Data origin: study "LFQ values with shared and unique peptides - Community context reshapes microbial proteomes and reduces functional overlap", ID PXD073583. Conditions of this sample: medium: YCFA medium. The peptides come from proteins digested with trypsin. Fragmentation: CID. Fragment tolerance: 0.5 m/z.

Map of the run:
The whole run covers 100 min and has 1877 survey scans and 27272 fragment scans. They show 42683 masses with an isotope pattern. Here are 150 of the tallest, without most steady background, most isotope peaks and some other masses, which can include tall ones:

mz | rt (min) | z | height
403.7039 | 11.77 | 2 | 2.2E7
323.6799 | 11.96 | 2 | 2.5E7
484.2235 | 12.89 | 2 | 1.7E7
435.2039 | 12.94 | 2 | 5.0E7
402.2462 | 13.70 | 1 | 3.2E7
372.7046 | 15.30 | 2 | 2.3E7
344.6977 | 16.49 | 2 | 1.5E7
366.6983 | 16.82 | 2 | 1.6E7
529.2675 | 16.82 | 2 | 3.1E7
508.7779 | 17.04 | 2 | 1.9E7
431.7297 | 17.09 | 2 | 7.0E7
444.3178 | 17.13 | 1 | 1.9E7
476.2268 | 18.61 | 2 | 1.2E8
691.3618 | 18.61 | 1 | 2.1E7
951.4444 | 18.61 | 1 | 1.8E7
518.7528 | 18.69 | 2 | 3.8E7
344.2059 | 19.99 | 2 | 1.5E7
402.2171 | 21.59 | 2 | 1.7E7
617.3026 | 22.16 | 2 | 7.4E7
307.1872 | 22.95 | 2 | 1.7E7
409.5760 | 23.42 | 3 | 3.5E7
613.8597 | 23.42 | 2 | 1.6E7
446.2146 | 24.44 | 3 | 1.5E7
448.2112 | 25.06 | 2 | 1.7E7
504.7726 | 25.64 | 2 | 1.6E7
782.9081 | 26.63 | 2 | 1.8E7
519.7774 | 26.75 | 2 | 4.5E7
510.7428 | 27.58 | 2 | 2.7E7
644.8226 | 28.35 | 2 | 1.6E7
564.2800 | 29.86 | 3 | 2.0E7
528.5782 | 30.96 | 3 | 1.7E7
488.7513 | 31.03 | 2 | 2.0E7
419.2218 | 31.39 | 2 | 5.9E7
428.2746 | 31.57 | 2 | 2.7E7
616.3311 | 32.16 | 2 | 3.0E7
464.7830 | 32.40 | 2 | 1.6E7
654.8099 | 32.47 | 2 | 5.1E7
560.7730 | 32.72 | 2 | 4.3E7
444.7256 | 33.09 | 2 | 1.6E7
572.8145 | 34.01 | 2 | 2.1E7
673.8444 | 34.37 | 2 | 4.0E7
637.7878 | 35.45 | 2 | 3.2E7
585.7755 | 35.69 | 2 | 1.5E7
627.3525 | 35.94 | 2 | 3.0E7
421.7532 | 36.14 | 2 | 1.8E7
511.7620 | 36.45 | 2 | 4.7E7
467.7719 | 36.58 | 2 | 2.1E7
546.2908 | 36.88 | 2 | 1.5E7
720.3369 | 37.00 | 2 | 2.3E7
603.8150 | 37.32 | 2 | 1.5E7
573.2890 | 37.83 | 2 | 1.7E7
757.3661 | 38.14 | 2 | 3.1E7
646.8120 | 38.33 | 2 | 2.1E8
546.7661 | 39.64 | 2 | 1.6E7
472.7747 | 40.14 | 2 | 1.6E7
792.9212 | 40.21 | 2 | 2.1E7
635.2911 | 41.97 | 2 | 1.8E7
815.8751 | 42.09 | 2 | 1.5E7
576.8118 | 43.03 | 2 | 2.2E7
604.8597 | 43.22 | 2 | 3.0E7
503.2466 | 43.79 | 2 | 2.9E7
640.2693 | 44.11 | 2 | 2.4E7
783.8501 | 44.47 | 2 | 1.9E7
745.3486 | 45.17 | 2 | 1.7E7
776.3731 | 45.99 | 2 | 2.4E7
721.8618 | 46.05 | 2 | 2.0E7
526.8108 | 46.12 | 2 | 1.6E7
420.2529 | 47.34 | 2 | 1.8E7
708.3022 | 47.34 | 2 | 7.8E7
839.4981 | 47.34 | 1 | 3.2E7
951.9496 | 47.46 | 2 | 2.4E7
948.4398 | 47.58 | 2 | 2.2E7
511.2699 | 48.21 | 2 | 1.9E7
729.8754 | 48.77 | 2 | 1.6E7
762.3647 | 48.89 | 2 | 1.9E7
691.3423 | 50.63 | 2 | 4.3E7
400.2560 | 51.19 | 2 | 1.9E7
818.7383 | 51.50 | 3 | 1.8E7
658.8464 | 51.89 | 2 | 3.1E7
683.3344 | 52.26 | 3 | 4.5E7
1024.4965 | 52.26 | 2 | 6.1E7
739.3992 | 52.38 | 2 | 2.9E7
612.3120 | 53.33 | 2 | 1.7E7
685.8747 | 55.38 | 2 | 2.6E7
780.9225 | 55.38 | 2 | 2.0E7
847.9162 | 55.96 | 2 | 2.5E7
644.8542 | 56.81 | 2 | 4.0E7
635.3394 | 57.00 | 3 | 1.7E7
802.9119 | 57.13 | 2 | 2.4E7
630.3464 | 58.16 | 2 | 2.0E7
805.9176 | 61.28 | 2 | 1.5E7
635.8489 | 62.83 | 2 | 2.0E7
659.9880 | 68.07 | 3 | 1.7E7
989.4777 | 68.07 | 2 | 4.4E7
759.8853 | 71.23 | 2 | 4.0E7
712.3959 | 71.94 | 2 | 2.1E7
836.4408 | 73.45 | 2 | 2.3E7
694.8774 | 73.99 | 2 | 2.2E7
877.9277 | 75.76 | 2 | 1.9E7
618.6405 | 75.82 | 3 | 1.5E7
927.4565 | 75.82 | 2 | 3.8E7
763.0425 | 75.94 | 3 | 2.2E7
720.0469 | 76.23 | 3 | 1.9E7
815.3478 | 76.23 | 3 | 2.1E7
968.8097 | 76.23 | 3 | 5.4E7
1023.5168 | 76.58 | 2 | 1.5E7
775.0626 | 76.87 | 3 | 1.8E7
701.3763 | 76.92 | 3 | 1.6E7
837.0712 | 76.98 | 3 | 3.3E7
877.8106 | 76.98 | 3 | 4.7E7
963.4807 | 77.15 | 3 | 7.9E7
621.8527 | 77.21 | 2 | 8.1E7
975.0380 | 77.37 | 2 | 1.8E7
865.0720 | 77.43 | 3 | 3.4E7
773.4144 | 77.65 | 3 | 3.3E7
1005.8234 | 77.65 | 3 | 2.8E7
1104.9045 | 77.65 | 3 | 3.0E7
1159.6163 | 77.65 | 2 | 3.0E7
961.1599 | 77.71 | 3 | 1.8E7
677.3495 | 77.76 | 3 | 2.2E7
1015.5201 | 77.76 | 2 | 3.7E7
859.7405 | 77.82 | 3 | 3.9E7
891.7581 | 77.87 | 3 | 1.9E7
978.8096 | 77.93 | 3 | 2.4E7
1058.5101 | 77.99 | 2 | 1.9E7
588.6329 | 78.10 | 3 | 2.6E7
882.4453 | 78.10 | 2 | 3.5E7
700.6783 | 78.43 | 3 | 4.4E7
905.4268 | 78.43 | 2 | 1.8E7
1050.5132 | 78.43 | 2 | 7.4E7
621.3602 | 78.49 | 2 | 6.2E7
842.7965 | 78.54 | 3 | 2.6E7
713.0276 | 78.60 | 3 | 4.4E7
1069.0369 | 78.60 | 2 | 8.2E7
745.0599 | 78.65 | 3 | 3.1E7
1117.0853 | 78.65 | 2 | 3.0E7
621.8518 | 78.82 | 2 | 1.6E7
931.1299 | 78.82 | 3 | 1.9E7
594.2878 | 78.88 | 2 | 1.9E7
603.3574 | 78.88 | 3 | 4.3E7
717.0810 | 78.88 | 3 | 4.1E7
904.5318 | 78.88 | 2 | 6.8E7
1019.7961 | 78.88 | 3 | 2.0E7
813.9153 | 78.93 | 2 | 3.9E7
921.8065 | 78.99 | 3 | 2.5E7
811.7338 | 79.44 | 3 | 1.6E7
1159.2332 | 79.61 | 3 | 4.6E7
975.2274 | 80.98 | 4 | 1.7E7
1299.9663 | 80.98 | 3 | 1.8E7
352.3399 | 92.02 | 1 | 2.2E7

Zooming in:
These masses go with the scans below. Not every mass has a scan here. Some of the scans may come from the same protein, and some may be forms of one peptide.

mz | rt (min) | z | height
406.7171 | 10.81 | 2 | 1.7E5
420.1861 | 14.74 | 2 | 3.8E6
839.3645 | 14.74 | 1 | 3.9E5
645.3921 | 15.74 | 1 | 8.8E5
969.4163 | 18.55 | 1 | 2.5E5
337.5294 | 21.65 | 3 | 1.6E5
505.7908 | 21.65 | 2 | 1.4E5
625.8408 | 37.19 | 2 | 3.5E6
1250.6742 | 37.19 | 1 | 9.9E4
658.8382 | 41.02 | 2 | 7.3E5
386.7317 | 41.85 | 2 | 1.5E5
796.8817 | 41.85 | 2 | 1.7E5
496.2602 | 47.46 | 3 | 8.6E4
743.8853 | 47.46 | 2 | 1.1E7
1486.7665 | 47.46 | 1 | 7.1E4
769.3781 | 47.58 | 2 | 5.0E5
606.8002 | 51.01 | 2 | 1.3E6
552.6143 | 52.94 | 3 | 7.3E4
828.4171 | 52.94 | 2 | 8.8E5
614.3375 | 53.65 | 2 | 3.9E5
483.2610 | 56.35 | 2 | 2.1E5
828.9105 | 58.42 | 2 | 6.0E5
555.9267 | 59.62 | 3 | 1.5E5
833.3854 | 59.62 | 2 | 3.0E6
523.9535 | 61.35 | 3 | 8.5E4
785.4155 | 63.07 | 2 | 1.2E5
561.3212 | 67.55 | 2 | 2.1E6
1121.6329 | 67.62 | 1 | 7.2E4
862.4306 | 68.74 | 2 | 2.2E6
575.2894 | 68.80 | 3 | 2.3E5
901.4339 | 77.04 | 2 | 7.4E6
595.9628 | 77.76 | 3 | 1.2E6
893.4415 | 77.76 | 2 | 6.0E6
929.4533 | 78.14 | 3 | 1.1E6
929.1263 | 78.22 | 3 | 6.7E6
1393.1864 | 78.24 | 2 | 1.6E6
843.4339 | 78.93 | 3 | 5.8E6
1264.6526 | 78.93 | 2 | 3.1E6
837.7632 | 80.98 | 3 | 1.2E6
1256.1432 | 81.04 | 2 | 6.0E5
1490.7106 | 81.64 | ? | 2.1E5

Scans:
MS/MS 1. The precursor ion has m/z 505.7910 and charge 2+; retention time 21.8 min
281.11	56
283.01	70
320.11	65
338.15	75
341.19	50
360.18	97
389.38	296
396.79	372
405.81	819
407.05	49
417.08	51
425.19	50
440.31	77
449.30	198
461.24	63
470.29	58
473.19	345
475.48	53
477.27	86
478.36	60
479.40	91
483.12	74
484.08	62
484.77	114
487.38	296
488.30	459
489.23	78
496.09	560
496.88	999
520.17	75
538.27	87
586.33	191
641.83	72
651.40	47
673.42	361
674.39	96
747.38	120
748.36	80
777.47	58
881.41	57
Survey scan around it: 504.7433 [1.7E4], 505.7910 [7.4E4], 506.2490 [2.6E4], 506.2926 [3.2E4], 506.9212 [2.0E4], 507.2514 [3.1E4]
Match: LSHSIIANR - near certain
From: UDP-glucose 6-dehydrogenase (SAMN02745229_01581, A0A1M5YMF6, Butyrivibrio fibrisolvens)
Identified fragments: b3-H2O = 320.11, b3 = 338.15, y3 = 360.18, y7²⁺ = 405.81, b4 = 425.19, y8²⁺ = 449.30, y4 = 473.19, precursor-H2O²⁺ = 496.88, b5-H2O = 520.17, b5 = 538.27, y5 = 586.33, b6 = 651.40, y6 = 673.42, y6 M+1 = 674.39

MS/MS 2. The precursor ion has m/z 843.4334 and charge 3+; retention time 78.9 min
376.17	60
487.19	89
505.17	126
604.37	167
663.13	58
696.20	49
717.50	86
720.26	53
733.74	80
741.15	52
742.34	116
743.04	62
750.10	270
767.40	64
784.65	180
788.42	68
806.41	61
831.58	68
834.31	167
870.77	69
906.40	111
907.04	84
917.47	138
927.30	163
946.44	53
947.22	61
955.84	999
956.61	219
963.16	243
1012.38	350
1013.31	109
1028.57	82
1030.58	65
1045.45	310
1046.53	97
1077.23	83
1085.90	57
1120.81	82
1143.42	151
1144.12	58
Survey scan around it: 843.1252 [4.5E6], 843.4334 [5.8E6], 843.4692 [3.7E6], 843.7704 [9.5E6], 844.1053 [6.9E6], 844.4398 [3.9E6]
Match: QLLANYQDVPENLIEAIVESNR - very likely
From: UDP-glucose 6-dehydrogenase (SAMN02745229_01581, A0A1M5YMF6, Butyrivibrio fibrisolvens)
Identified fragments: y3 = 376.17, y4-H2O = 487.19, y4 = 505.17, y5 = 604.37, y6 = 717.50, y13²⁺ = 742.34, b13²⁺ = 750.10, y7 = 788.42, b14²⁺ = 806.41, b7 = 831.58, b15²⁺ = 870.77, b16²⁺ = 906.40, y8 = 917.47, b8 = 946.44, b17²⁺ = 963.16, b18²⁺ = 1012.38, b9-NH3 = 1028.57, y9 = 1030.58, b9 = 1045.45, b9 M+1 = 1046.53, b19²⁺ = 1077.23, b20²⁺ = 1120.81, y10 = 1143.42, y20²⁺ = 1144.12

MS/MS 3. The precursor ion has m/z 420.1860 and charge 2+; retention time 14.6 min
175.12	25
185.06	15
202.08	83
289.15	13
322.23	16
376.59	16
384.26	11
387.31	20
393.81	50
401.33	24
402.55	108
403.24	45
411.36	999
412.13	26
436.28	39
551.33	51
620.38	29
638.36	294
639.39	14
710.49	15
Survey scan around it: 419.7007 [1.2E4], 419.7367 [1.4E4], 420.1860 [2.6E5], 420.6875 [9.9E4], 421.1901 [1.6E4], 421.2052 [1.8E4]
Match: SNSDNFR - near certain
From: UDP-glucose 6-dehydrogenase (SAMN02745229_01581, A0A1M5YMF6, Butyrivibrio fibrisolvens)
Identified fragments: y1 = 175.12, b2-NH3 = 185.06, b2 = 202.08, b3 = 289.15, y2 = 322.23, precursor-H2O²⁺ = 411.36, y3 = 436.28, y4 = 551.33, y5-H2O = 620.38, y5 = 638.36, y5 M+1 = 639.39

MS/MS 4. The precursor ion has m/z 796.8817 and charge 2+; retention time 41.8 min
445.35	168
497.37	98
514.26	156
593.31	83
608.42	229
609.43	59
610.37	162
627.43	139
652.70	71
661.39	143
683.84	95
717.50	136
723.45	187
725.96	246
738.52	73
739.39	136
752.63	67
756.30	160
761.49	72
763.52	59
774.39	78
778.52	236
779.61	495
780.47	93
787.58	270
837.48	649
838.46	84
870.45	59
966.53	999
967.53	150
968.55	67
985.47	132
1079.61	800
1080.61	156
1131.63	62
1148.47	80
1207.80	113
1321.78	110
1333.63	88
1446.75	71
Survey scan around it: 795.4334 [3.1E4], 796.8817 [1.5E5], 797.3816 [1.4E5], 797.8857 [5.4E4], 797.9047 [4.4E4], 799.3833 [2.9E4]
Match: AAENQLENDYGGALK - near certain
From: DNA helicase-2 / ATP-dependent DNA helicase PcrA (SAMN02745229_01628, A0A1M5YNK4, Butyrivibrio fibrisolvens)
Identified fragments: y5 = 445.35, b5-NH3 = 497.37, b5 = 514.26, y6 = 608.42, b6-NH3 = 610.37, b6 = 627.43, y12²⁺ = 661.39, y7 = 723.45, y13²⁺ = 725.96, b7-H2O = 738.52, b7-NH3 = 739.39, y14-H2O²⁺ = 752.63, b7 = 756.30, y14²⁺ = 761.49, y8 = 837.48, y8 M+1 = 838.46, b8 = 870.45, y9 = 966.53, b9 = 985.47, y10 = 1079.61, y10 M+1 = 1080.61, b10-NH3 = 1131.63, b10 = 1148.47, y11 = 1207.80, y12 = 1321.78, b13 = 1333.63, b14 = 1446.75

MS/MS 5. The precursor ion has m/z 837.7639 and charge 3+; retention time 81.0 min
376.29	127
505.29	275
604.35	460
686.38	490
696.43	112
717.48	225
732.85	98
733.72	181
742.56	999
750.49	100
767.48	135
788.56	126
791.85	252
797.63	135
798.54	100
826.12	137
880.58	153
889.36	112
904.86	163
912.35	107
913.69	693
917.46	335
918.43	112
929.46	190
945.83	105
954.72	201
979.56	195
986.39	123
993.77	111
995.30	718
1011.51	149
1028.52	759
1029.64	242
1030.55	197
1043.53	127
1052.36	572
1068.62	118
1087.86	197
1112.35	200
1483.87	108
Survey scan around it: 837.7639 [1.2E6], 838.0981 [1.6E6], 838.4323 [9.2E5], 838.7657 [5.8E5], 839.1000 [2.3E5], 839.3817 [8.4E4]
Relative to scan 2, the neutral mass is about 17.01 Da lighter. The peaks in common include that scan's y3, y4, y5, y6, y7, y8, y9 and y13²⁺. Moved by the same mass, divided by the ion's charge: scan 2's b8 to 929.46, b9 to 1028.52, b17²⁺ to 954.72, b19²⁺ to 1068.62, b20²⁺ to 1112.35.
Match: [Gln->pyro-Glu]-QLLANYQDVPENLIEAIVESNR - near certain
From: UDP-glucose 6-dehydrogenase (SAMN02745229_01581, A0A1M5YMF6, Butyrivibrio fibrisolvens)
Identified fragments: y3 = 376.29, y4 = 505.29, y5 = 604.35, b6 = 686.38, y6 = 717.48, y13²⁺ = 742.56, y7 = 788.56, y14²⁺ = 791.85, b8-NH3 = 912.35, y16²⁺ = 913.69, y8 = 917.46, y8 M+1 = 918.43, b8 = 929.46, b17²⁺ = 954.72, y17²⁺ = 995.30, b9-NH3 = 1011.51, b9 = 1028.52, b9 M+1 = 1029.64, y9 = 1030.55, y18²⁺ = 1052.36, b19²⁺ = 1068.62, y19²⁺ = 1087.86, b20²⁺ = 1112.35, y13 = 1483.87

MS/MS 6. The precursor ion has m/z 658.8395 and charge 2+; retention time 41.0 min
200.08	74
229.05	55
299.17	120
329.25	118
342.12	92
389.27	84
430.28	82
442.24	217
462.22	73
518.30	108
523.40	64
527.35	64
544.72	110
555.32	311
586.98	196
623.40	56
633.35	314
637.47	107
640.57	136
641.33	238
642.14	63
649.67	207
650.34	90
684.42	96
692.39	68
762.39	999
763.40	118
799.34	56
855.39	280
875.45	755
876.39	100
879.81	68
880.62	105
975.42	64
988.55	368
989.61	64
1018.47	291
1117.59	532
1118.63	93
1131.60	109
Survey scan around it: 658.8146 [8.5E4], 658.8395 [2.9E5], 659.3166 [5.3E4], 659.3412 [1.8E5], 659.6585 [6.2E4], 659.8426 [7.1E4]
Match: AQELIEDETIR - near certain
From: Spermidine/putrescine transport system permease protein (SAMN02745229_00526, A0A1M5T9C5, Butyrivibrio fibrisolvens)
Identified fragments: b2 = 200.08, b3 = 329.25, y3 = 389.27, b4 = 442.24, y4 = 518.30, a5 = 527.35, b5 = 555.32, y10²⁺ = 623.40, y5 = 633.35, precursor-H2O²⁺ = 649.67, b6 = 684.42, y6 = 762.39, y6 M+1 = 763.40, b7 = 799.34, y7 = 875.45, y7 M+1 = 876.39, y8 = 988.55, y8 M+1 = 989.61, y9 = 1117.59, y9 M+1 = 1118.63

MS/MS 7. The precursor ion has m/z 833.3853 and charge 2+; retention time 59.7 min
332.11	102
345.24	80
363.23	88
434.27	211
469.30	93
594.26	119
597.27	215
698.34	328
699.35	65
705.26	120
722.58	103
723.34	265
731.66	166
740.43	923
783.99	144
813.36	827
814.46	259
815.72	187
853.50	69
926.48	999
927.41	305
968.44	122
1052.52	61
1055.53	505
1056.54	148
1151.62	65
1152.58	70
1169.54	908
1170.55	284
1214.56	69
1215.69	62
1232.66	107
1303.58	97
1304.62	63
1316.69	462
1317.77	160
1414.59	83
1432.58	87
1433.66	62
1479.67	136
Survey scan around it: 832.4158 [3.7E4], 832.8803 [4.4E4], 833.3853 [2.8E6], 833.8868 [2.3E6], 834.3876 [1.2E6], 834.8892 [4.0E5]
Match: VSYFNELDTYAESK - near certain
From: UDP-glucose 6-dehydrogenase (SAMN02745229_01581, A0A1M5YMF6, Butyrivibrio fibrisolvens)
Identified fragments: b3-H2O = 332.11, y3-H2O = 345.24, y3 = 363.23, y4 = 434.27, a4 = 469.30, b5-NH3 = 594.26, y5 = 597.27, y6 = 698.34, y6 M+1 = 699.35, b6-NH3 = 723.34, b6 or y12²⁺ = 740.43, y13²⁺ = 783.99, y7 = 813.36, y7 M+1 = 814.46, b7 = 853.50, y8 = 926.48, y8 M+1 = 927.41, b8 = 968.44, b9-NH3 = 1052.52, y9 = 1055.53, y9 M+1 = 1056.54, y10-H2O = 1151.62, y10-NH3 = 1152.58, y10 = 1169.54, y10 M+1 = 1170.55, b10-H2O = 1214.56, b10 = 1232.66, b11 = 1303.58, b11 M+1 = 1304.62, y11 = 1316.69, y11 M+1 = 1317.77, b12-H2O = 1414.59, b12 = 1432.58, b12 M+1 = 1433.66, y12 = 1479.67

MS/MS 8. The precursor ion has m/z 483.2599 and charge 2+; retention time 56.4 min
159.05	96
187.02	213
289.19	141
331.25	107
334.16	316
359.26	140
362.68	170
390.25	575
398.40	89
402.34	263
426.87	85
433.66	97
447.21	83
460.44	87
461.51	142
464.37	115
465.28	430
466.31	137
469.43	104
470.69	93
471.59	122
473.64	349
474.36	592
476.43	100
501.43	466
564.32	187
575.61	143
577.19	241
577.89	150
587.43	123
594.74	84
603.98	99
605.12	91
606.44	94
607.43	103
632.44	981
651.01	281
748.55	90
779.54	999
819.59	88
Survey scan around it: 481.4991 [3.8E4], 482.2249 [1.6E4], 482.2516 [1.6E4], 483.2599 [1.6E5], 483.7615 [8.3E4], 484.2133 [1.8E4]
Match: DAFMVALAK - near certain
From: Spermidine/putrescine transport system permease protein (SAMN02745229_00526, A0A1M5T9C5, Butyrivibrio fibrisolvens)
Identified fragments: a2 = 159.05, b2 = 187.02, y3 = 331.25, b3 = 334.16, y7²⁺ = 390.25, y4 = 402.34, b4-H2O = 447.21, b4 = 465.28, b4 M+1 = 466.31, precursor-H2O²⁺ = 474.36, y5 = 501.43, b5 = 564.32, y6 = 632.44, b7 = 748.55, y7 = 779.54, b8 = 819.59

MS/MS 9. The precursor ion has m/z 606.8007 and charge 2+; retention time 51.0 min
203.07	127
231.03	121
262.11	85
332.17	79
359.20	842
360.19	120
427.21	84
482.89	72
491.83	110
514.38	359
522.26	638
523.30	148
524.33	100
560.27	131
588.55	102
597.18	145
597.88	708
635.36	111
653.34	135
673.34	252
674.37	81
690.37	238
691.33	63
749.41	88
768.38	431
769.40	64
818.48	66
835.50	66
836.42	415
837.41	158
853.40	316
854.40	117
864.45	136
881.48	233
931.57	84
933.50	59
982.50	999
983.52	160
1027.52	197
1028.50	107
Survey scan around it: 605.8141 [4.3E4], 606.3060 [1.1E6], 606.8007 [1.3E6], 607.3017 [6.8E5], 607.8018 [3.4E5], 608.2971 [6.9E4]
Match: ALYDNLYPSR selected as M+1 - toss-up
From: UDP-glucose 6-dehydrogenase (SAMN02745229_01581, A0A1M5YMF6, Butyrivibrio fibrisolvens), if the peptide is right
Identified fragments: y2 = 262.11, y3 = 359.20, y3 M+1 = 360.19, y8²⁺ = 514.38, y4 = 522.26, y4 M+1 = 523.30, b5-NH3 = 560.27, precursor-H2O²⁺ = 597.18, y5 = 635.36, b6-NH3 = 673.34, b6-NH3 M+1 = 674.37, b6 = 690.37, b6 M+1 = 691.33, y6 = 749.41, b7-H2O = 835.50, b7-NH3 = 836.42, b7-NH3 M+1 = 837.41, b7 = 853.40, b7 M+1 = 854.40, y7 = 864.45, b8-NH3 = 933.50, y8 = 1027.52, y8 M+1 = 1028.50

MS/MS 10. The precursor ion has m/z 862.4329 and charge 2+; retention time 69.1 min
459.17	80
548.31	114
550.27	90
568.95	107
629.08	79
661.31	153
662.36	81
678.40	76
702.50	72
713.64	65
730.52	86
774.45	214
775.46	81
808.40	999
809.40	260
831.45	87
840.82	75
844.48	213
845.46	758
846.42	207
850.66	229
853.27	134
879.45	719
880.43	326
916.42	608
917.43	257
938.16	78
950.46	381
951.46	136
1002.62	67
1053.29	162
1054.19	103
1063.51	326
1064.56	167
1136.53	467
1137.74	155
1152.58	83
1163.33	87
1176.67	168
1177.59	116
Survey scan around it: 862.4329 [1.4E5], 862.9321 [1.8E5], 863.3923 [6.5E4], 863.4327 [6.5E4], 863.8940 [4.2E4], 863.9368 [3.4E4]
Match: DADFVIIAAPTNYDAK - very likely
From: UDP-glucose 6-dehydrogenase (SAMN02745229_01581, A0A1M5YMF6, Butyrivibrio fibrisolvens)
Identified fragments: b5 = 548.31, b6 = 661.31, b6 M+1 = 662.36, b7 = 774.45, b7 M+1 = 775.46, y7 = 808.40, y7 M+1 = 809.40, b8 = 845.46, b8 M+1 = 846.42, precursor-H2O²⁺ = 853.27, y8 = 879.45, y8 M+1 = 880.43, b9 = 916.42, b9 M+1 = 917.43, y9 = 950.46, y9 M+1 = 951.46, y10 = 1063.51, y10 M+1 = 1064.56, y11 = 1176.67, y11 M+1 = 1177.59

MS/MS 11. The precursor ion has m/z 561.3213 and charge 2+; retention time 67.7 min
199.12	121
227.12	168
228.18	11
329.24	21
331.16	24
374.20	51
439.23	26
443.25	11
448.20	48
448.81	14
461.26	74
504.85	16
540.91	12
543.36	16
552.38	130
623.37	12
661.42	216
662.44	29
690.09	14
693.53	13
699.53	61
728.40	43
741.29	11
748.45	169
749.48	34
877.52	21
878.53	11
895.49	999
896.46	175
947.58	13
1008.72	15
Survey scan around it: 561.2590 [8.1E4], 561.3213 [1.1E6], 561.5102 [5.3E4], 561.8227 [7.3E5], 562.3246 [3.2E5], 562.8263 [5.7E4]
Match: IIFSPEFLR - very likely; alternatively LLFSPEFLR - long shot
From: UDP-glucose 6-dehydrogenase (SAMN02745229_01581, A0A1M5YMF6, Butyrivibrio fibrisolvens)
Identified fragments under the best match: a2 = 199.12, b2 = 227.12, y5²⁺ = 331.16, b3 = 374.20, y7-H2O²⁺ = 439.23, b4-H2O = 443.25, y7²⁺ = 448.20, b4 = 461.26, precursor-H2O²⁺ = 552.38, y5 = 661.42, y5 M+1 = 662.44, y6 = 748.45, y6 M+1 = 749.48, y7-H2O = 877.52, y7 = 895.49, y7 M+1 = 896.46, b8 = 947.58

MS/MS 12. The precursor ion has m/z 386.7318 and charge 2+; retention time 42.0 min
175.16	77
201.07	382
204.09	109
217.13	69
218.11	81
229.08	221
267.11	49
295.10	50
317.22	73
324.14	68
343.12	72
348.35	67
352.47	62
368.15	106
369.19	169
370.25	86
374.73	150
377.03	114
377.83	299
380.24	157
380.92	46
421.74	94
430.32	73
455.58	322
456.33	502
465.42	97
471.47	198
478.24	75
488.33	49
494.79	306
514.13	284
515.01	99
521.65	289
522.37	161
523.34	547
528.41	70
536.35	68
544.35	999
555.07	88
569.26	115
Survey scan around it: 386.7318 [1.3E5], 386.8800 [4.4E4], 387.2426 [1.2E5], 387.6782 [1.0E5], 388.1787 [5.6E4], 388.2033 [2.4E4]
Match: EVNIVAK - likely; alternatively DLNIAVK - long shot
From: Uncharacterized protein (DW927_12290, A0A413SG42, Roseburia intestinalis), if the peptide is right
Identified fragments under the best match: a2 = 201.07, y2 = 218.11, b2 = 229.08, y3 = 317.22, b3 = 343.12, precursor-H2O²⁺ = 377.83, y4 = 430.32, b4 = 456.33, y5 = 544.35

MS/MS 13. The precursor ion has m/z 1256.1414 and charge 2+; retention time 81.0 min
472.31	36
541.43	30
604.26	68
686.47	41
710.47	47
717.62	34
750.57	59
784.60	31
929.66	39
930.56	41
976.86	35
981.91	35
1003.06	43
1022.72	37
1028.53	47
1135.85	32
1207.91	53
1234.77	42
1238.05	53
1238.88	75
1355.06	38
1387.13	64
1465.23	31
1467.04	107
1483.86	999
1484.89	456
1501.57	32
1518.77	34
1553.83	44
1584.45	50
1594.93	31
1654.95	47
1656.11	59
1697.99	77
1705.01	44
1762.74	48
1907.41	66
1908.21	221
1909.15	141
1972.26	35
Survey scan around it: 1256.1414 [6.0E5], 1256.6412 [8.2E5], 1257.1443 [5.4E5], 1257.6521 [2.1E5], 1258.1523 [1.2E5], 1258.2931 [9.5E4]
The same neutral mass as scan 5, at another charge and at about the same time. The peaks in common include scan 5's b6, b8, b9, y5, y6 and y13.
Match: [Gln->pyro-Glu]-QLLANYQDVPENLIEAIVESNR - very likely
From: UDP-glucose 6-dehydrogenase (SAMN02745229_01581, A0A1M5YMF6, Butyrivibrio fibrisolvens)
Identified fragments: y5 = 604.26, b6 = 686.47, y6 = 717.62, b8 = 929.66, b9 = 1028.53, y13-NH3 = 1467.04, y13 = 1483.86, y13 M+1 = 1484.89, b14 = 1594.93, y15 = 1697.99, b17 = 1908.21, b17 M+1 = 1909.15

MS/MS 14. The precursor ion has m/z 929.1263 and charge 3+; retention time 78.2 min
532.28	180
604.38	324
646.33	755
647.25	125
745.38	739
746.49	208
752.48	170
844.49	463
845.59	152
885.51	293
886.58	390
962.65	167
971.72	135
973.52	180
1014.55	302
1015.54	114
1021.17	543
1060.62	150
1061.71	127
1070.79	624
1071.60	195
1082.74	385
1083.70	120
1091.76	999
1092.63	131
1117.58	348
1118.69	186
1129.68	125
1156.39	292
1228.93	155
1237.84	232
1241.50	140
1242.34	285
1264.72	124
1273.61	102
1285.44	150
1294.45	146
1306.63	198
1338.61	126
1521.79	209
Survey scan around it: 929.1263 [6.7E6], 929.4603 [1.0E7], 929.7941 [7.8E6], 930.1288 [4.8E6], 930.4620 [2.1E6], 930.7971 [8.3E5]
Match: VVIYEPALEDGSTFFGSEVVNDLER - near certain
From: UDP-glucose 6-dehydrogenase (SAMN02745229_01581, A0A1M5YMF6, Butyrivibrio fibrisolvens)
Identified fragments: y4 = 532.28, b5 = 604.38, y5 = 646.33, y5 M+1 = 647.25, y6 = 745.38, y6 M+1 = 746.49, b14-H2O²⁺ = 752.48, y7 = 844.49, y7 M+1 = 845.59, b8 = 885.51, y16²⁺ = 886.58, b18-H2O²⁺ = 962.65, b18²⁺ = 971.72, y8 = 973.52, b9 = 1014.55, b9 M+1 = 1015.54, b19²⁺ = 1021.17, y9 = 1060.62, y9 M+1 = 1061.71, b20²⁺ = 1070.79, y20-H2O²⁺ = 1082.74, y20²⁺ = 1091.76, y10 = 1117.58, y10 M+1 = 1118.69, b10 = 1129.68, y21²⁺ = 1156.39, y22²⁺ = 1237.84, b23²⁺ = 1241.50, y11 = 1264.72, b12 = 1273.61, y23²⁺ = 1294.45, b14 = 1521.79

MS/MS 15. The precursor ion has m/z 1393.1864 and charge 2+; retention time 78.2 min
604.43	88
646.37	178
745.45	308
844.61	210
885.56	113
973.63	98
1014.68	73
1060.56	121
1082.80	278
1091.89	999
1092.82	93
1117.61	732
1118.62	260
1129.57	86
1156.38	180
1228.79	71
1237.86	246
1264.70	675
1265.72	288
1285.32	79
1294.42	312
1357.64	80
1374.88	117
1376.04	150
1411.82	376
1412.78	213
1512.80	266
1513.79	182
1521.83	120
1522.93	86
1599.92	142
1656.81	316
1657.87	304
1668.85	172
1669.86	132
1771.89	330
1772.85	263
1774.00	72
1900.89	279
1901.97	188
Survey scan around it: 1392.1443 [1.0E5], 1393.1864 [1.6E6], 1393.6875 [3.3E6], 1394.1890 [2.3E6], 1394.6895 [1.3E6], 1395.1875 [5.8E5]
The same neutral mass as scan 14, at another charge and at about the same time. Recurring here: scan 14's y8, y9, y10, y11, y20²⁺, y21²⁺, y22²⁺ and y23²⁺.
Match: VVIYEPALEDGSTFFGSEVVNDLER - near certain
From: UDP-glucose 6-dehydrogenase (SAMN02745229_01581, A0A1M5YMF6, Butyrivibrio fibrisolvens)
Identified fragments: b5 = 604.43, y5 = 646.37, y6 = 745.45, y7 = 844.61, b8 = 885.56, y8 = 973.63, b9 = 1014.68, y9 = 1060.56, y20-H2O²⁺ = 1082.80, y20²⁺ = 1091.89, y10 = 1117.61, y10 M+1 = 1118.62, b10 = 1129.57, y21²⁺ = 1156.38, y22-H2O²⁺ = 1228.79, y22²⁺ = 1237.86, y11 = 1264.70, y11 M+1 = 1265.72, y23-H2O²⁺ = 1285.32, y23²⁺ = 1294.42, b13-NH3 = 1357.64, b13 = 1374.88, y12 = 1411.82, y12 M+1 = 1412.78, y13 = 1512.80, y13 M+1 = 1513.79, b14 = 1521.83, b14 M+1 = 1522.93, y14 = 1599.92, y15 = 1656.81, y15 M+1 = 1657.87, b15 = 1668.85, b15 M+1 = 1669.86, y16 = 1771.89, y16 M+1 = 1772.85, y17 = 1900.89, y17 M+1 = 1901.97

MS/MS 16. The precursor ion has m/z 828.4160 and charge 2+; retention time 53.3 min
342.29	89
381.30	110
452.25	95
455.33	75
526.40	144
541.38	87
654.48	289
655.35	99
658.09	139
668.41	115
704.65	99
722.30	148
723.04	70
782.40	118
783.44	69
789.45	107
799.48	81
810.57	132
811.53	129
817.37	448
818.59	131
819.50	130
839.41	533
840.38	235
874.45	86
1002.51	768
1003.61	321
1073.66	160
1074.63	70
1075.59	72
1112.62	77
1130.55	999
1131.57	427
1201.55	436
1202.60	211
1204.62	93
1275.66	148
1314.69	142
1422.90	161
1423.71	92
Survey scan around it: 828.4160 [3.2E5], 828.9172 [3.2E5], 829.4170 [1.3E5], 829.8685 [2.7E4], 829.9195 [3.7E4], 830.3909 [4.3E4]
Match: VLEIAGAYGNSEAFSK - near certain
From: UDP-glucose 6-dehydrogenase (SAMN02745229_01581, A0A1M5YMF6, Butyrivibrio fibrisolvens)
Identified fragments: b3 = 342.29, y3 = 381.30, y4 = 452.25, b4 = 455.33, b5 = 526.40, b7 = 654.48, b7 M+1 = 655.35, y13²⁺ = 658.09, y6 = 668.41, y14²⁺ = 722.30, y7 = 782.40, y7 M+1 = 783.44, b8-H2O = 799.48, b8 = 817.37, y8 = 839.41, y8 M+1 = 840.38, b9 = 874.45, y9 = 1002.51, y9 M+1 = 1003.61, y10 = 1073.66, y10 M+1 = 1074.63, b11 = 1075.59, y11-H2O = 1112.62, y11 = 1130.55, y11 M+1 = 1131.57, y12 = 1201.55, y12 M+1 = 1202.60, b12 = 1204.62, b13 = 1275.66, y13 = 1314.69

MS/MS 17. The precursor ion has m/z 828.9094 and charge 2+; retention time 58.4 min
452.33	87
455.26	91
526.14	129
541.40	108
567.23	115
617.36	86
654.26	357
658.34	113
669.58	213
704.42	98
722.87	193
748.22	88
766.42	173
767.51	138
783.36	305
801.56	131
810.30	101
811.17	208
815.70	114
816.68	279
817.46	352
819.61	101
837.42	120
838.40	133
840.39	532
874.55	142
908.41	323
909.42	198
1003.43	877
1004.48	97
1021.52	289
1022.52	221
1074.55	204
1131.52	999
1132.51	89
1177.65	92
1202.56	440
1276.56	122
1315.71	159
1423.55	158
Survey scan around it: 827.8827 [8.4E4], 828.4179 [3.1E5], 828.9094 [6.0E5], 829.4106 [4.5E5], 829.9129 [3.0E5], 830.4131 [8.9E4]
Against scan 16, the neutral mass is about 0.99 Da heavier. The peaks in common include scan 16's b4, b5, b7, b8, b9, y4 and y13²⁺.
Match: VLEIAGAYGN[Deamidated]SEAFSK - likely
From: UDP-glucose 6-dehydrogenase (SAMN02745229_01581, A0A1M5YMF6, Butyrivibrio fibrisolvens), if the peptide is right
Identified fragments: y4 = 452.33, b4 = 455.26, b5 = 526.14, b7 = 654.26, y13²⁺ = 658.34, y14²⁺ = 722.87, y7-NH3 = 766.42, y7 = 783.36, b8 = 817.46, y8 = 840.39, b9 = 874.55, y9 = 1003.43, y9 M+1 = 1004.48, y10 = 1074.55, y11 = 1131.52, y11 M+1 = 1132.51, y12 = 1202.56, b13 = 1276.56, y13 = 1315.71, b14 = 1423.55

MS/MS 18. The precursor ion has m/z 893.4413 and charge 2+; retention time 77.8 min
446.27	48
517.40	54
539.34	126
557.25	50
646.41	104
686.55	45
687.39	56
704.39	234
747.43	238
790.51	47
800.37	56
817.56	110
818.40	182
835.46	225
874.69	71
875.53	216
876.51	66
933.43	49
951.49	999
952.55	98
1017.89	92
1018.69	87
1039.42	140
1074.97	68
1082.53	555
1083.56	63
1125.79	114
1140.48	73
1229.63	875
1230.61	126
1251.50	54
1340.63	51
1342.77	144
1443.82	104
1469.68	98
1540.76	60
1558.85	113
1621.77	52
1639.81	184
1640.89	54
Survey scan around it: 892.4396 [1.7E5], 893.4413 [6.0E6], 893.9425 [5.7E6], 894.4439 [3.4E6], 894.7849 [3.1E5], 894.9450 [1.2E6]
Match: NIDTLFMGFTEAEAVK - near certain
From: UDP-glucose 6-dehydrogenase (SAMN02745229_01581, A0A1M5YMF6, Butyrivibrio fibrisolvens)
Identified fragments: y4 = 446.27, y5 = 517.40, b5-H2O = 539.34, b5 = 557.25, y6 = 646.41, b6-H2O = 686.55, b6-NH3 = 687.39, b6 = 704.39, y7 = 747.43, b7-H2O = 817.56, b7-NH3 = 818.40, b7 = 835.46, b8-NH3 = 875.53, y9-H2O = 933.43, y9 = 951.49, y9 M+1 = 952.55, b9 = 1039.42, y10 = 1082.53, y10 M+1 = 1083.56, b10 = 1140.48, y11 = 1229.63, y11 M+1 = 1230.61, b11-H2O = 1251.50, b12 = 1340.63, y12 = 1342.77, y13 = 1443.82, b13 = 1469.68, y14 = 1558.85, b15-H2O = 1621.77, b15 = 1639.81, b15 M+1 = 1640.89

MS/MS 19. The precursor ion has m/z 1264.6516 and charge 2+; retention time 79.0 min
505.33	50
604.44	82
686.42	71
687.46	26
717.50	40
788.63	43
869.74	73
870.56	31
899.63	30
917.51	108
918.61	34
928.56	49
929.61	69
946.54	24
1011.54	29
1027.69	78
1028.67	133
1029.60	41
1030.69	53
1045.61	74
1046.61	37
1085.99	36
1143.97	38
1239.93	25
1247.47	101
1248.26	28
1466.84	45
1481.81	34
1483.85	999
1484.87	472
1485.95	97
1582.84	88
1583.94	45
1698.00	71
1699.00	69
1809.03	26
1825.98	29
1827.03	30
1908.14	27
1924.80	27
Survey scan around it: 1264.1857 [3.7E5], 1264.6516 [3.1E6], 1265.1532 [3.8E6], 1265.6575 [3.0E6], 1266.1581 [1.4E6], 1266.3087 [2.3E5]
Same neutral mass as scan 2, at another charge and at about the same time. Recurring here: scan 2's b8, b9, y4, y5, y6, y7, y8 and y9.
Match: QLLANYQDVPENLIEAIVESNR - near certain
From: UDP-glucose 6-dehydrogenase (SAMN02745229_01581, A0A1M5YMF6, Butyrivibrio fibrisolvens)
Identified fragments: y4 = 505.33, y5 = 604.44, b6-NH3 = 686.42, b6-NH3 M+1 = 687.46, y6 = 717.50, y7 = 788.63, y8-H2O = 899.63, y8 = 917.51, b8-H2O = 928.56, b8-NH3 = 929.61, b8 = 946.54, b9-H2O = 1027.69, b9-NH3 = 1028.67, b9-NH3 M+1 = 1029.60, y9 = 1030.69, b9 = 1045.61, b9 M+1 = 1046.61, y13-NH3 = 1466.84, b13-NH3 = 1481.81, y13 = 1483.85, y13 M+1 = 1484.87, y14 = 1582.84, y15 = 1698.00, y15 M+1 = 1699.00, y16-NH3 = 1809.03, y16 = 1825.98, y16 M+1 = 1827.03, b17-NH3 = 1908.14

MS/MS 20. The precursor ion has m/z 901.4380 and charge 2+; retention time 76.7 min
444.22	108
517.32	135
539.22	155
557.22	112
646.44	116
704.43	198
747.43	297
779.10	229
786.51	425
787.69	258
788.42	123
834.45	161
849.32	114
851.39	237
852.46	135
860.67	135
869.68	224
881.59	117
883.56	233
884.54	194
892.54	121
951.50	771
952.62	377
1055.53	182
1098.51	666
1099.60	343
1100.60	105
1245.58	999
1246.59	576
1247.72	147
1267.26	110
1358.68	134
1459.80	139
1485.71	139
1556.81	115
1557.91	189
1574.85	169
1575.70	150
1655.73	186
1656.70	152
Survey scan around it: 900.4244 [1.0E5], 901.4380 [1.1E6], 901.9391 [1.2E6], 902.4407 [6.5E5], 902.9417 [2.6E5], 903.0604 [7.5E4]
Against scan 18, this peptide measures about 15.99 Da heavier. Shared peaks include scan 18's b5, b6, y5, y6, y7 and y9. Shifted by that mass: scan 18's b7 to 851.39, b9 to 1055.53, b13 to 1485.71, b15 to 1655.73, y10 to 1098.51.
Match: NIDTLFM[Oxidation]GFTEAEAVK - near certain
From: UDP-glucose 6-dehydrogenase (SAMN02745229_01581, A0A1M5YMF6, Butyrivibrio fibrisolvens)
Identified fragments: b4 = 444.22, y5 = 517.32, b5-H2O = 539.22, b5 = 557.22, y6 = 646.44, b6 = 704.43, y7 = 747.43, b7-NH3 = 834.45, b7 = 851.39, b7 M+1 = 852.46, precursor-H2O²⁺ = 892.54, y9 = 951.50, y9 M+1 = 952.62, b9 = 1055.53, y10 = 1098.51, y10 M+1 = 1099.60, y11 = 1245.58, y11 M+1 = 1246.59, y12 = 1358.68, y13 = 1459.80, b13 = 1485.71, b14 = 1556.81, y14 = 1574.85, y14 M+1 = 1575.70, b15 = 1655.73, b15 M+1 = 1656.70

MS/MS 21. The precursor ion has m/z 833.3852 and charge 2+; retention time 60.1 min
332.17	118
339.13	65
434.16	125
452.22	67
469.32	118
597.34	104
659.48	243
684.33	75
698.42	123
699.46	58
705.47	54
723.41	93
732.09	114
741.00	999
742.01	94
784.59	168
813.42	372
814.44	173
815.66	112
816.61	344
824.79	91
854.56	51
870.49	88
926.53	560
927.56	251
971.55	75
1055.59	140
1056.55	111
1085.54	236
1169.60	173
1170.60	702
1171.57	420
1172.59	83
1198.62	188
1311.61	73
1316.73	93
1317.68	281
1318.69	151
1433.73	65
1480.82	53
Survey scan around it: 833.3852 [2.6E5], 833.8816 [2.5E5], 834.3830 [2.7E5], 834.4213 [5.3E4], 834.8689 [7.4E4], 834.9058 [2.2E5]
The same precursor as scan 7 and at about the same time. Recurring here: that scan's y4, y5, y6, y7, y8, y9, y10 and y11.
Match: VSYFNELDTYAESK - near certain
From: UDP-glucose 6-dehydrogenase (SAMN02745229_01581, A0A1M5YMF6, Butyrivibrio fibrisolvens)
Identified fragments: b3-H2O = 332.17, y4 = 434.16, a4 = 469.32, y5 = 597.34, y6 = 698.42, y6 M+1 = 699.46, b6-NH3 = 723.41, y7 = 813.42, y7 M+1 = 814.44, y8 = 926.53, y8 M+1 = 927.56, y9 = 1055.59, y9 M+1 = 1056.55, y10 = 1169.60, y11 = 1316.73

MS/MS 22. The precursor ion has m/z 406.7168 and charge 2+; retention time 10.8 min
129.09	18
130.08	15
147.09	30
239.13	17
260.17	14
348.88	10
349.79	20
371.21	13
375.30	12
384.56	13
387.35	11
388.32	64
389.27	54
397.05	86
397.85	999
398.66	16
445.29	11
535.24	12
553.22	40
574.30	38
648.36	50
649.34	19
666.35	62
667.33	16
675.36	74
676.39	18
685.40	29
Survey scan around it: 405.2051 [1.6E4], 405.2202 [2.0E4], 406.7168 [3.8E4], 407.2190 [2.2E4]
Match: HTENALK - very likely
From: Spermidine/putrescine transport system permease protein (SAMN02745229_00526, A0A1M5T9C5, Butyrivibrio fibrisolvens)
Identified fragments: y1 = 147.09, y2 = 260.17, precursor-H2O²⁺ = 397.85, b5 = 553.22, y5 = 574.30, b6-H2O = 648.36, b6 = 666.35, b6 M+1 = 667.33, y6 = 675.36, y6 M+1 = 676.39

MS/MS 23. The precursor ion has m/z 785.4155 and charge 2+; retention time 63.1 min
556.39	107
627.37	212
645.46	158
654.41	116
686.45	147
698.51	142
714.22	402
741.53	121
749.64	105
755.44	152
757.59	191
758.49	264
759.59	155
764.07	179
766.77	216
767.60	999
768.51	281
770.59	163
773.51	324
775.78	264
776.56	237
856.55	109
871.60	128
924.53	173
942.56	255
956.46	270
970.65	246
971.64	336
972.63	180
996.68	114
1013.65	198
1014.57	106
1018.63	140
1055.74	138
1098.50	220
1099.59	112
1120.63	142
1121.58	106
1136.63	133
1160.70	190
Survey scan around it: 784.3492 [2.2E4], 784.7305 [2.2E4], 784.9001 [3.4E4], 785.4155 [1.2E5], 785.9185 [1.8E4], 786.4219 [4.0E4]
Match: AAHEFAALLQEGALK selected as M+1 - very likely
From: UDP-glucose 6-dehydrogenase (SAMN02745229_01581, A0A1M5YMF6, Butyrivibrio fibrisolvens)
Identified fragments: b5 = 556.39, b6 = 627.37, y6 or y12²⁺ = 645.46, b7 = 698.51, y13²⁺ = 714.22, y14²⁺ = 749.64, y7 = 758.49, y7 M+1 = 759.59, y8 = 871.60, b9 = 924.53, y9 = 942.56, y10 = 1013.65, y10 M+1 = 1014.57, y11 = 1160.70

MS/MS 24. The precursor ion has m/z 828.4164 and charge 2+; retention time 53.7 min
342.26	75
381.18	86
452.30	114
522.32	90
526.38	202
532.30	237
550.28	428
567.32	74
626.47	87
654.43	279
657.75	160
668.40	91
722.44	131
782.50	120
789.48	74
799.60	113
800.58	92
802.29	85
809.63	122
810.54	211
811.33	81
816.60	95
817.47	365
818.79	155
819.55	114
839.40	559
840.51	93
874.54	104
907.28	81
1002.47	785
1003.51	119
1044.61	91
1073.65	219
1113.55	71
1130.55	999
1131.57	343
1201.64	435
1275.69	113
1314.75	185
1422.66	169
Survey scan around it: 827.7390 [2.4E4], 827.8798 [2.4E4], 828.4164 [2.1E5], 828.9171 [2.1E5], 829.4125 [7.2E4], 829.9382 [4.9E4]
Same precursor as scan 16 and at about the same time. Recurring here: scan 16's y7, y8, y9, y10, y11, y12, y13 and y14²⁺.
Match: VLEIAGAYGNSEAFSK - near certain
From: UDP-glucose 6-dehydrogenase (SAMN02745229_01581, A0A1M5YMF6, Butyrivibrio fibrisolvens)
Identified fragments: b3 = 342.26, y3 = 381.18, y4 = 452.30, b5 = 526.38, a7 = 626.47, b7 = 654.43, y6 = 668.40, y14²⁺ = 722.44, y7 = 782.50, a8 = 789.48, b8 = 817.47, y8 = 839.40, y8 M+1 = 840.51, b9 = 874.54, y9 = 1002.47, y9 M+1 = 1003.51, y10 = 1073.65, y11-NH3 = 1113.55, y11 = 1130.55, y11 M+1 = 1131.57, y12 = 1201.64, b13 = 1275.69, y13 = 1314.75, b14 = 1422.66

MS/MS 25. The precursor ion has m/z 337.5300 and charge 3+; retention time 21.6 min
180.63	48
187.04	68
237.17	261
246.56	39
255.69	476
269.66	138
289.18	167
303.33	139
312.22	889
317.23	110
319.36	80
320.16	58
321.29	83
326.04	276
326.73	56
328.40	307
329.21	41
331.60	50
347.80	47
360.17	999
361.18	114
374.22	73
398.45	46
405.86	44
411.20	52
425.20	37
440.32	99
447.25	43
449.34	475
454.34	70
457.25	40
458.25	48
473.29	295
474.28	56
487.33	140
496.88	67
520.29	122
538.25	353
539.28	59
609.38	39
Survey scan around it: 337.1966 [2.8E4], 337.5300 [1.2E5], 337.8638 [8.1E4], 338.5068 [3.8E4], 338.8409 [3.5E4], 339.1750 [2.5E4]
Same neutral mass as scan 1, in a different charge state and at about the same time. Shared peaks include scan 1's b4, b5, y3, y4, y7²⁺ and y8²⁺.
Match: LSHSIIANR - near certain
From: UDP-glucose 6-dehydrogenase (SAMN02745229_01581, A0A1M5YMF6, Butyrivibrio fibrisolvens)
Identified fragments: y4²⁺ = 237.17, b5²⁺ = 269.66, y2 = 289.18, b6-H2O²⁺ = 317.23, b6²⁺ = 326.04, y3 = 360.17, y3 M+1 = 361.18, y7²⁺ = 405.86, b4 = 425.20, y8-H2O²⁺ = 440.32, y8²⁺ = 449.34, y4 = 473.29, y4 M+1 = 474.28, b5-H2O = 520.29, b5 = 538.25, b5 M+1 = 539.28

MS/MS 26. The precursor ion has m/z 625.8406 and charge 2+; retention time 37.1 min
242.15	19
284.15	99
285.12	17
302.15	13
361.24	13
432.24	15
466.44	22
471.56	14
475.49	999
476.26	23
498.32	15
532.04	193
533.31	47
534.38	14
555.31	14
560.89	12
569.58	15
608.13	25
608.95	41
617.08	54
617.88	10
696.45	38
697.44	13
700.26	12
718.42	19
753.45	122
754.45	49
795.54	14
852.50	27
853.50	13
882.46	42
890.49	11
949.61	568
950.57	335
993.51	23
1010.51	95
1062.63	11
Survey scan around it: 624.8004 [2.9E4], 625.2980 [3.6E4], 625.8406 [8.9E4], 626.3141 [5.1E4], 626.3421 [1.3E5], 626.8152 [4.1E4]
Match: STIPVGYTASVR - near certain
From: UDP-glucose 6-dehydrogenase (SAMN02745229_01581, A0A1M5YMF6, Butyrivibrio fibrisolvens)
Identified fragments: b3-H2O = 284.15, y3 = 361.24, y9-H2O²⁺ = 466.44, y9²⁺ = 475.49, y10²⁺ = 532.04, y5 = 533.31, y5 M+1 = 534.38, b6 = 555.31, precursor-H2O²⁺ = 617.08, y6 = 696.45, y6 M+1 = 697.44, b7 = 718.42, y7 = 753.45, y7 M+1 = 754.45, y8 = 852.50, y8 M+1 = 853.50, b9 = 890.49, y9 = 949.61, y9 M+1 = 950.57

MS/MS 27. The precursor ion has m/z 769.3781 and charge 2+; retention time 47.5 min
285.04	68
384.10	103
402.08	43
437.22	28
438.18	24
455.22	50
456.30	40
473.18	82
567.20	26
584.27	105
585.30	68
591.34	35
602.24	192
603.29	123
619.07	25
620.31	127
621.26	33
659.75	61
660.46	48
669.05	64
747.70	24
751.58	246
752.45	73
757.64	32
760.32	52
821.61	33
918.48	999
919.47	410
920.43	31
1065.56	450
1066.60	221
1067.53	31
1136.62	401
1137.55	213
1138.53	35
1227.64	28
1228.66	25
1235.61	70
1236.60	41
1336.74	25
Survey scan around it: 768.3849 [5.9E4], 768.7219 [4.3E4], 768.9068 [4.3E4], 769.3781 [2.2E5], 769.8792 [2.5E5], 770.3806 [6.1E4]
Match: NSTVAFPTEDTLSR - near certain
From: Spermidine/putrescine transport system permease protein (SAMN02745229_00526, A0A1M5T9C5, Butyrivibrio fibrisolvens)
Identified fragments: b3-H2O = 285.04, b4-H2O = 384.10, b5-H2O = 455.22, b5 = 473.18, y5 = 591.34, b6-H2O = 602.24, b6 = 620.31, b6 M+1 = 621.26, y12²⁺ = 669.05, precursor-H2O²⁺ = 760.32, y8 = 918.48, y8 M+1 = 919.47, y9 = 1065.56, y9 M+1 = 1066.60, y10 = 1136.62, y10 M+1 = 1137.55, y11 = 1235.61, y11 M+1 = 1236.60, y12 = 1336.74

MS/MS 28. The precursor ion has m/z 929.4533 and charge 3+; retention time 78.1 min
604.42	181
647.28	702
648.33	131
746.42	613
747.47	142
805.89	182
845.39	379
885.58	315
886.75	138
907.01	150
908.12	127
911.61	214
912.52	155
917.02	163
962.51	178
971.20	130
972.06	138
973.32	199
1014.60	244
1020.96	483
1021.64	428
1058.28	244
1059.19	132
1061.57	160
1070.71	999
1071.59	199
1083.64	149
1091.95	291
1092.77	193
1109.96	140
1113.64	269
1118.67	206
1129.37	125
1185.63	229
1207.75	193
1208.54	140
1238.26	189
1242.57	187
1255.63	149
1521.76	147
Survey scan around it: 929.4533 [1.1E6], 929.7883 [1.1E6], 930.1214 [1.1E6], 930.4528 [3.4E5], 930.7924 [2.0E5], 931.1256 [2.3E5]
Relative to scan 15, this peptide measures about 0.98 Da heavier. The peaks in common include that scan's b5, b8, b9, b14, y20²⁺ and y22²⁺.
Match: VVIYEPALEDGSTFFGSEVVN[Deamidated]DLER - very likely
From: UDP-glucose 6-dehydrogenase (SAMN02745229_01581, A0A1M5YMF6, Butyrivibrio fibrisolvens)
Identified fragments: b5 = 604.42, y5 = 647.28, y5 M+1 = 648.33, y6 = 746.42, y6 M+1 = 747.47, y7 = 845.39, b8 = 885.58, b8 M+1 = 886.75, b17²⁺ = 907.01, b18-H2O²⁺ = 962.51, b9 = 1014.60, b19²⁺ = 1020.96, y9 = 1061.57, b20²⁺ = 1070.71, y20²⁺ = 1091.95, y10 = 1118.67, b22²⁺ = 1185.63, y22²⁺ = 1238.26, b23²⁺ = 1242.57, b12-H2O = 1255.63, b14 = 1521.76

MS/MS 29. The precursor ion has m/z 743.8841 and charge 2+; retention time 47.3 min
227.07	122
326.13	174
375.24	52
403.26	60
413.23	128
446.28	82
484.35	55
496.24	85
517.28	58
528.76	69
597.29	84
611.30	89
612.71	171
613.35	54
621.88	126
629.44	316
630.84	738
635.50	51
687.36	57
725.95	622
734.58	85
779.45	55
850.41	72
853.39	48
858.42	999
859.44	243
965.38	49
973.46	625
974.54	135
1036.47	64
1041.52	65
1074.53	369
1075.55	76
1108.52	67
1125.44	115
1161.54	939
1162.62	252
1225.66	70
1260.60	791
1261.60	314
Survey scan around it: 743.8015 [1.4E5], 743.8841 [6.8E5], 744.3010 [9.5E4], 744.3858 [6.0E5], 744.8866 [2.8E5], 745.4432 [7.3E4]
Match: IIVSTDPEDAALDK - near certain
From: UDP-glucose 6-dehydrogenase (SAMN02745229_01581, A0A1M5YMF6, Butyrivibrio fibrisolvens)
Identified fragments: b2 = 227.07, b3 = 326.13, y3 = 375.24, b4 = 413.23, y4 = 446.28, b5-H2O = 496.24, y5 = 517.28, y10-H2O²⁺ = 528.76, b6-H2O = 611.30, y12-H2O²⁺ = 621.88, b6 = 629.44, y12²⁺ = 630.84, y13²⁺ = 687.36, y8 = 858.42, y8 M+1 = 859.44, y9 = 973.46, y9 M+1 = 974.54, b10 = 1041.52, y10 = 1074.53, y10 M+1 = 1075.55, y11 = 1161.54, y11 M+1 = 1162.62, b12 = 1225.66, y12 = 1260.60, y12 M+1 = 1261.60

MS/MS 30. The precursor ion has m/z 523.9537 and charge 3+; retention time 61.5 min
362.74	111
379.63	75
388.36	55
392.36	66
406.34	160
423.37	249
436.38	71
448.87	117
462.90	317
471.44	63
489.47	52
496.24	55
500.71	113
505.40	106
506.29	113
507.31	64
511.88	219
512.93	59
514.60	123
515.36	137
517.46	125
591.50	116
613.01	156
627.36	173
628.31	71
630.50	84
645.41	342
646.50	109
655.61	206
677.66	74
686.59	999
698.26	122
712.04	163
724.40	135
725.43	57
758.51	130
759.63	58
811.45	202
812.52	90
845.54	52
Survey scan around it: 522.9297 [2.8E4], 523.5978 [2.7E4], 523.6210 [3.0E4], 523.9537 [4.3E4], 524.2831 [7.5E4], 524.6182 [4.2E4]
Match: AAHEFAALLQEGALK selected as M+1 - near certain
From: UDP-glucose 6-dehydrogenase (SAMN02745229_01581, A0A1M5YMF6, Butyrivibrio fibrisolvens)
Identified fragments: y4 = 388.36, b8²⁺ = 406.34, y8²⁺ = 436.38, b9²⁺ = 462.90, y5 = 517.46, b11²⁺ = 591.50, b6 = 627.36, b6 M+1 = 628.31, y6 = 645.41, y6 M+1 = 646.50, b13²⁺ = 655.61, b7 = 698.26, b14²⁺ = 712.04, y7 = 758.51, y7 M+1 = 759.63, b8 = 811.45, b8 M+1 = 812.52

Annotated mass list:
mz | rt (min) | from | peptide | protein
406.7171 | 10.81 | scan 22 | HTENALK | Spermidine/putrescine transport system permease protein (A0A1M5T9C5)
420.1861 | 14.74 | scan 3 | SNSDNFR | UDP-glucose 6-dehydrogenase (A0A1M5YMF6)
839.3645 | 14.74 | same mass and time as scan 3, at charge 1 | SNSDNFR | UDP-glucose 6-dehydrogenase (A0A1M5YMF6)
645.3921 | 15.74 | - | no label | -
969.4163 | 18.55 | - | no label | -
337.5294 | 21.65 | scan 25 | LSHSIIANR | UDP-glucose 6-dehydrogenase (A0A1M5YMF6)
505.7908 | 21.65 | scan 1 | LSHSIIANR | UDP-glucose 6-dehydrogenase (A0A1M5YMF6)
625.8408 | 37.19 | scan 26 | STIPVGYTASVR | UDP-glucose 6-dehydrogenase (A0A1M5YMF6)
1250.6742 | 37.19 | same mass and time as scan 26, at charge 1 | STIPVGYTASVR | UDP-glucose 6-dehydrogenase (A0A1M5YMF6)
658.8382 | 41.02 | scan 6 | AQELIEDETIR | Spermidine/putrescine transport system permease protein (A0A1M5T9C5)
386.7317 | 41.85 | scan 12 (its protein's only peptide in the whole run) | EVNIVAK (uncertain) | Uncharacterized protein (A0A413SG42), if the peptide is right (rests on one peptide)
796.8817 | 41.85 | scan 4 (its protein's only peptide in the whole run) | AAENQLENDYGGALK | DNA helicase-2 / ATP-dependent DNA helicase PcrA (A0A1M5YNK4) (rests on one peptide)
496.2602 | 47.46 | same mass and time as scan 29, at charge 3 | IIVSTDPEDAALDK | UDP-glucose 6-dehydrogenase (A0A1M5YMF6)
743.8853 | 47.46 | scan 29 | IIVSTDPEDAALDK | UDP-glucose 6-dehydrogenase (A0A1M5YMF6)
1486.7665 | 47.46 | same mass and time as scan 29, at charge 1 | IIVSTDPEDAALDK | UDP-glucose 6-dehydrogenase (A0A1M5YMF6)
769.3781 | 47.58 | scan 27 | NSTVAFPTEDTLSR | Spermidine/putrescine transport system permease protein (A0A1M5T9C5)
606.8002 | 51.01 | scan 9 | ALYDNLYPSR selected as M+1 (uncertain) | UDP-glucose 6-dehydrogenase (A0A1M5YMF6), if the peptide is right
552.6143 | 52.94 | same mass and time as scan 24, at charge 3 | VLEIAGAYGNSEAFSK | UDP-glucose 6-dehydrogenase (A0A1M5YMF6)
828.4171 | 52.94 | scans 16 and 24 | VLEIAGAYGNSEAFSK | UDP-glucose 6-dehydrogenase (A0A1M5YMF6)
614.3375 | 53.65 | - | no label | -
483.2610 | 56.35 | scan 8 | DAFMVALAK | Spermidine/putrescine transport system permease protein (A0A1M5T9C5)
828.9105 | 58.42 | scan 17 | VLEIAGAYGN[Deamidated]SEAFSK (uncertain) | UDP-glucose 6-dehydrogenase (A0A1M5YMF6), if the peptide is right
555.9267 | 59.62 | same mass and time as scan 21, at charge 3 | VSYFNELDTYAESK | UDP-glucose 6-dehydrogenase (A0A1M5YMF6)
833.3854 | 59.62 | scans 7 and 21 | VSYFNELDTYAESK | UDP-glucose 6-dehydrogenase (A0A1M5YMF6)
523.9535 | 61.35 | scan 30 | AAHEFAALLQEGALK selected as M+1 | UDP-glucose 6-dehydrogenase (A0A1M5YMF6)
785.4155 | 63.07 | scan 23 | AAHEFAALLQEGALK selected as M+1 | UDP-glucose 6-dehydrogenase (A0A1M5YMF6)
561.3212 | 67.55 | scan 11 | IIFSPEFLR | UDP-glucose 6-dehydrogenase (A0A1M5YMF6)
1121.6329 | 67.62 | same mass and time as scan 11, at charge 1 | IIFSPEFLR | UDP-glucose 6-dehydrogenase (A0A1M5YMF6)
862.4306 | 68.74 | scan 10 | DADFVIIAAPTNYDAK | UDP-glucose 6-dehydrogenase (A0A1M5YMF6)
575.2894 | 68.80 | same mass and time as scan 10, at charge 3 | DADFVIIAAPTNYDAK | UDP-glucose 6-dehydrogenase (A0A1M5YMF6)
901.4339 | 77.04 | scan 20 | NIDTLFM[Oxidation]GFTEAEAVK | UDP-glucose 6-dehydrogenase (A0A1M5YMF6)
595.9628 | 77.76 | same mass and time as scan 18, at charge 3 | NIDTLFMGFTEAEAVK | UDP-glucose 6-dehydrogenase (A0A1M5YMF6)
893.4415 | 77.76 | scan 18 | NIDTLFMGFTEAEAVK | UDP-glucose 6-dehydrogenase (A0A1M5YMF6)
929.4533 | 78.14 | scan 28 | VVIYEPALEDGSTFFGSEVVN[Deamidated]DLER | UDP-glucose 6-dehydrogenase (A0A1M5YMF6)
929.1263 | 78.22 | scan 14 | VVIYEPALEDGSTFFGSEVVNDLER | UDP-glucose 6-dehydrogenase (A0A1M5YMF6)
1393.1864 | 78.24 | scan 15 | VVIYEPALEDGSTFFGSEVVNDLER | UDP-glucose 6-dehydrogenase (A0A1M5YMF6)
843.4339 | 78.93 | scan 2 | QLLANYQDVPENLIEAIVESNR | UDP-glucose 6-dehydrogenase (A0A1M5YMF6)
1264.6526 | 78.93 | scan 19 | QLLANYQDVPENLIEAIVESNR | UDP-glucose 6-dehydrogenase (A0A1M5YMF6)
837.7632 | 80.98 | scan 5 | [Gln->pyro-Glu]-QLLANYQDVPENLIEAIVESNR | UDP-glucose 6-dehydrogenase (A0A1M5YMF6)
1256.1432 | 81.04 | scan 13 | [Gln->pyro-Glu]-QLLANYQDVPENLIEAIVESNR | UDP-glucose 6-dehydrogenase (A0A1M5YMF6)
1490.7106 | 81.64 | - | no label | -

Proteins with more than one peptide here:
- Scans 1, 2, 3, 5, 7, 10, 11, 13, 14, 15, 16, 18, 19, 20, 21, 23, 24, 25, 26, 28, 29 and 30: 12 peptides of UDP-glucose 6-dehydrogenase (SAMN02745229_01581, A0A1M5YMF6, Butyrivibrio fibrisolvens). These scans cover residues 155-170, 199-210, 218-226, 240-268, 270-285, 296-309, 348-369, 379-394, 411-417, 435-459 and 463-471 of its 492 residues. Scans 9 and 17 may belong here too.
- Scans 6, 8, 22 and 27: 4 peptides of Spermidine/putrescine transport system permease protein (SAMN02745229_00526, A0A1M5T9C5, Butyrivibrio fibrisolvens). These scans cover residues 447-455, 543-549 and 576-600 of its 626 residues.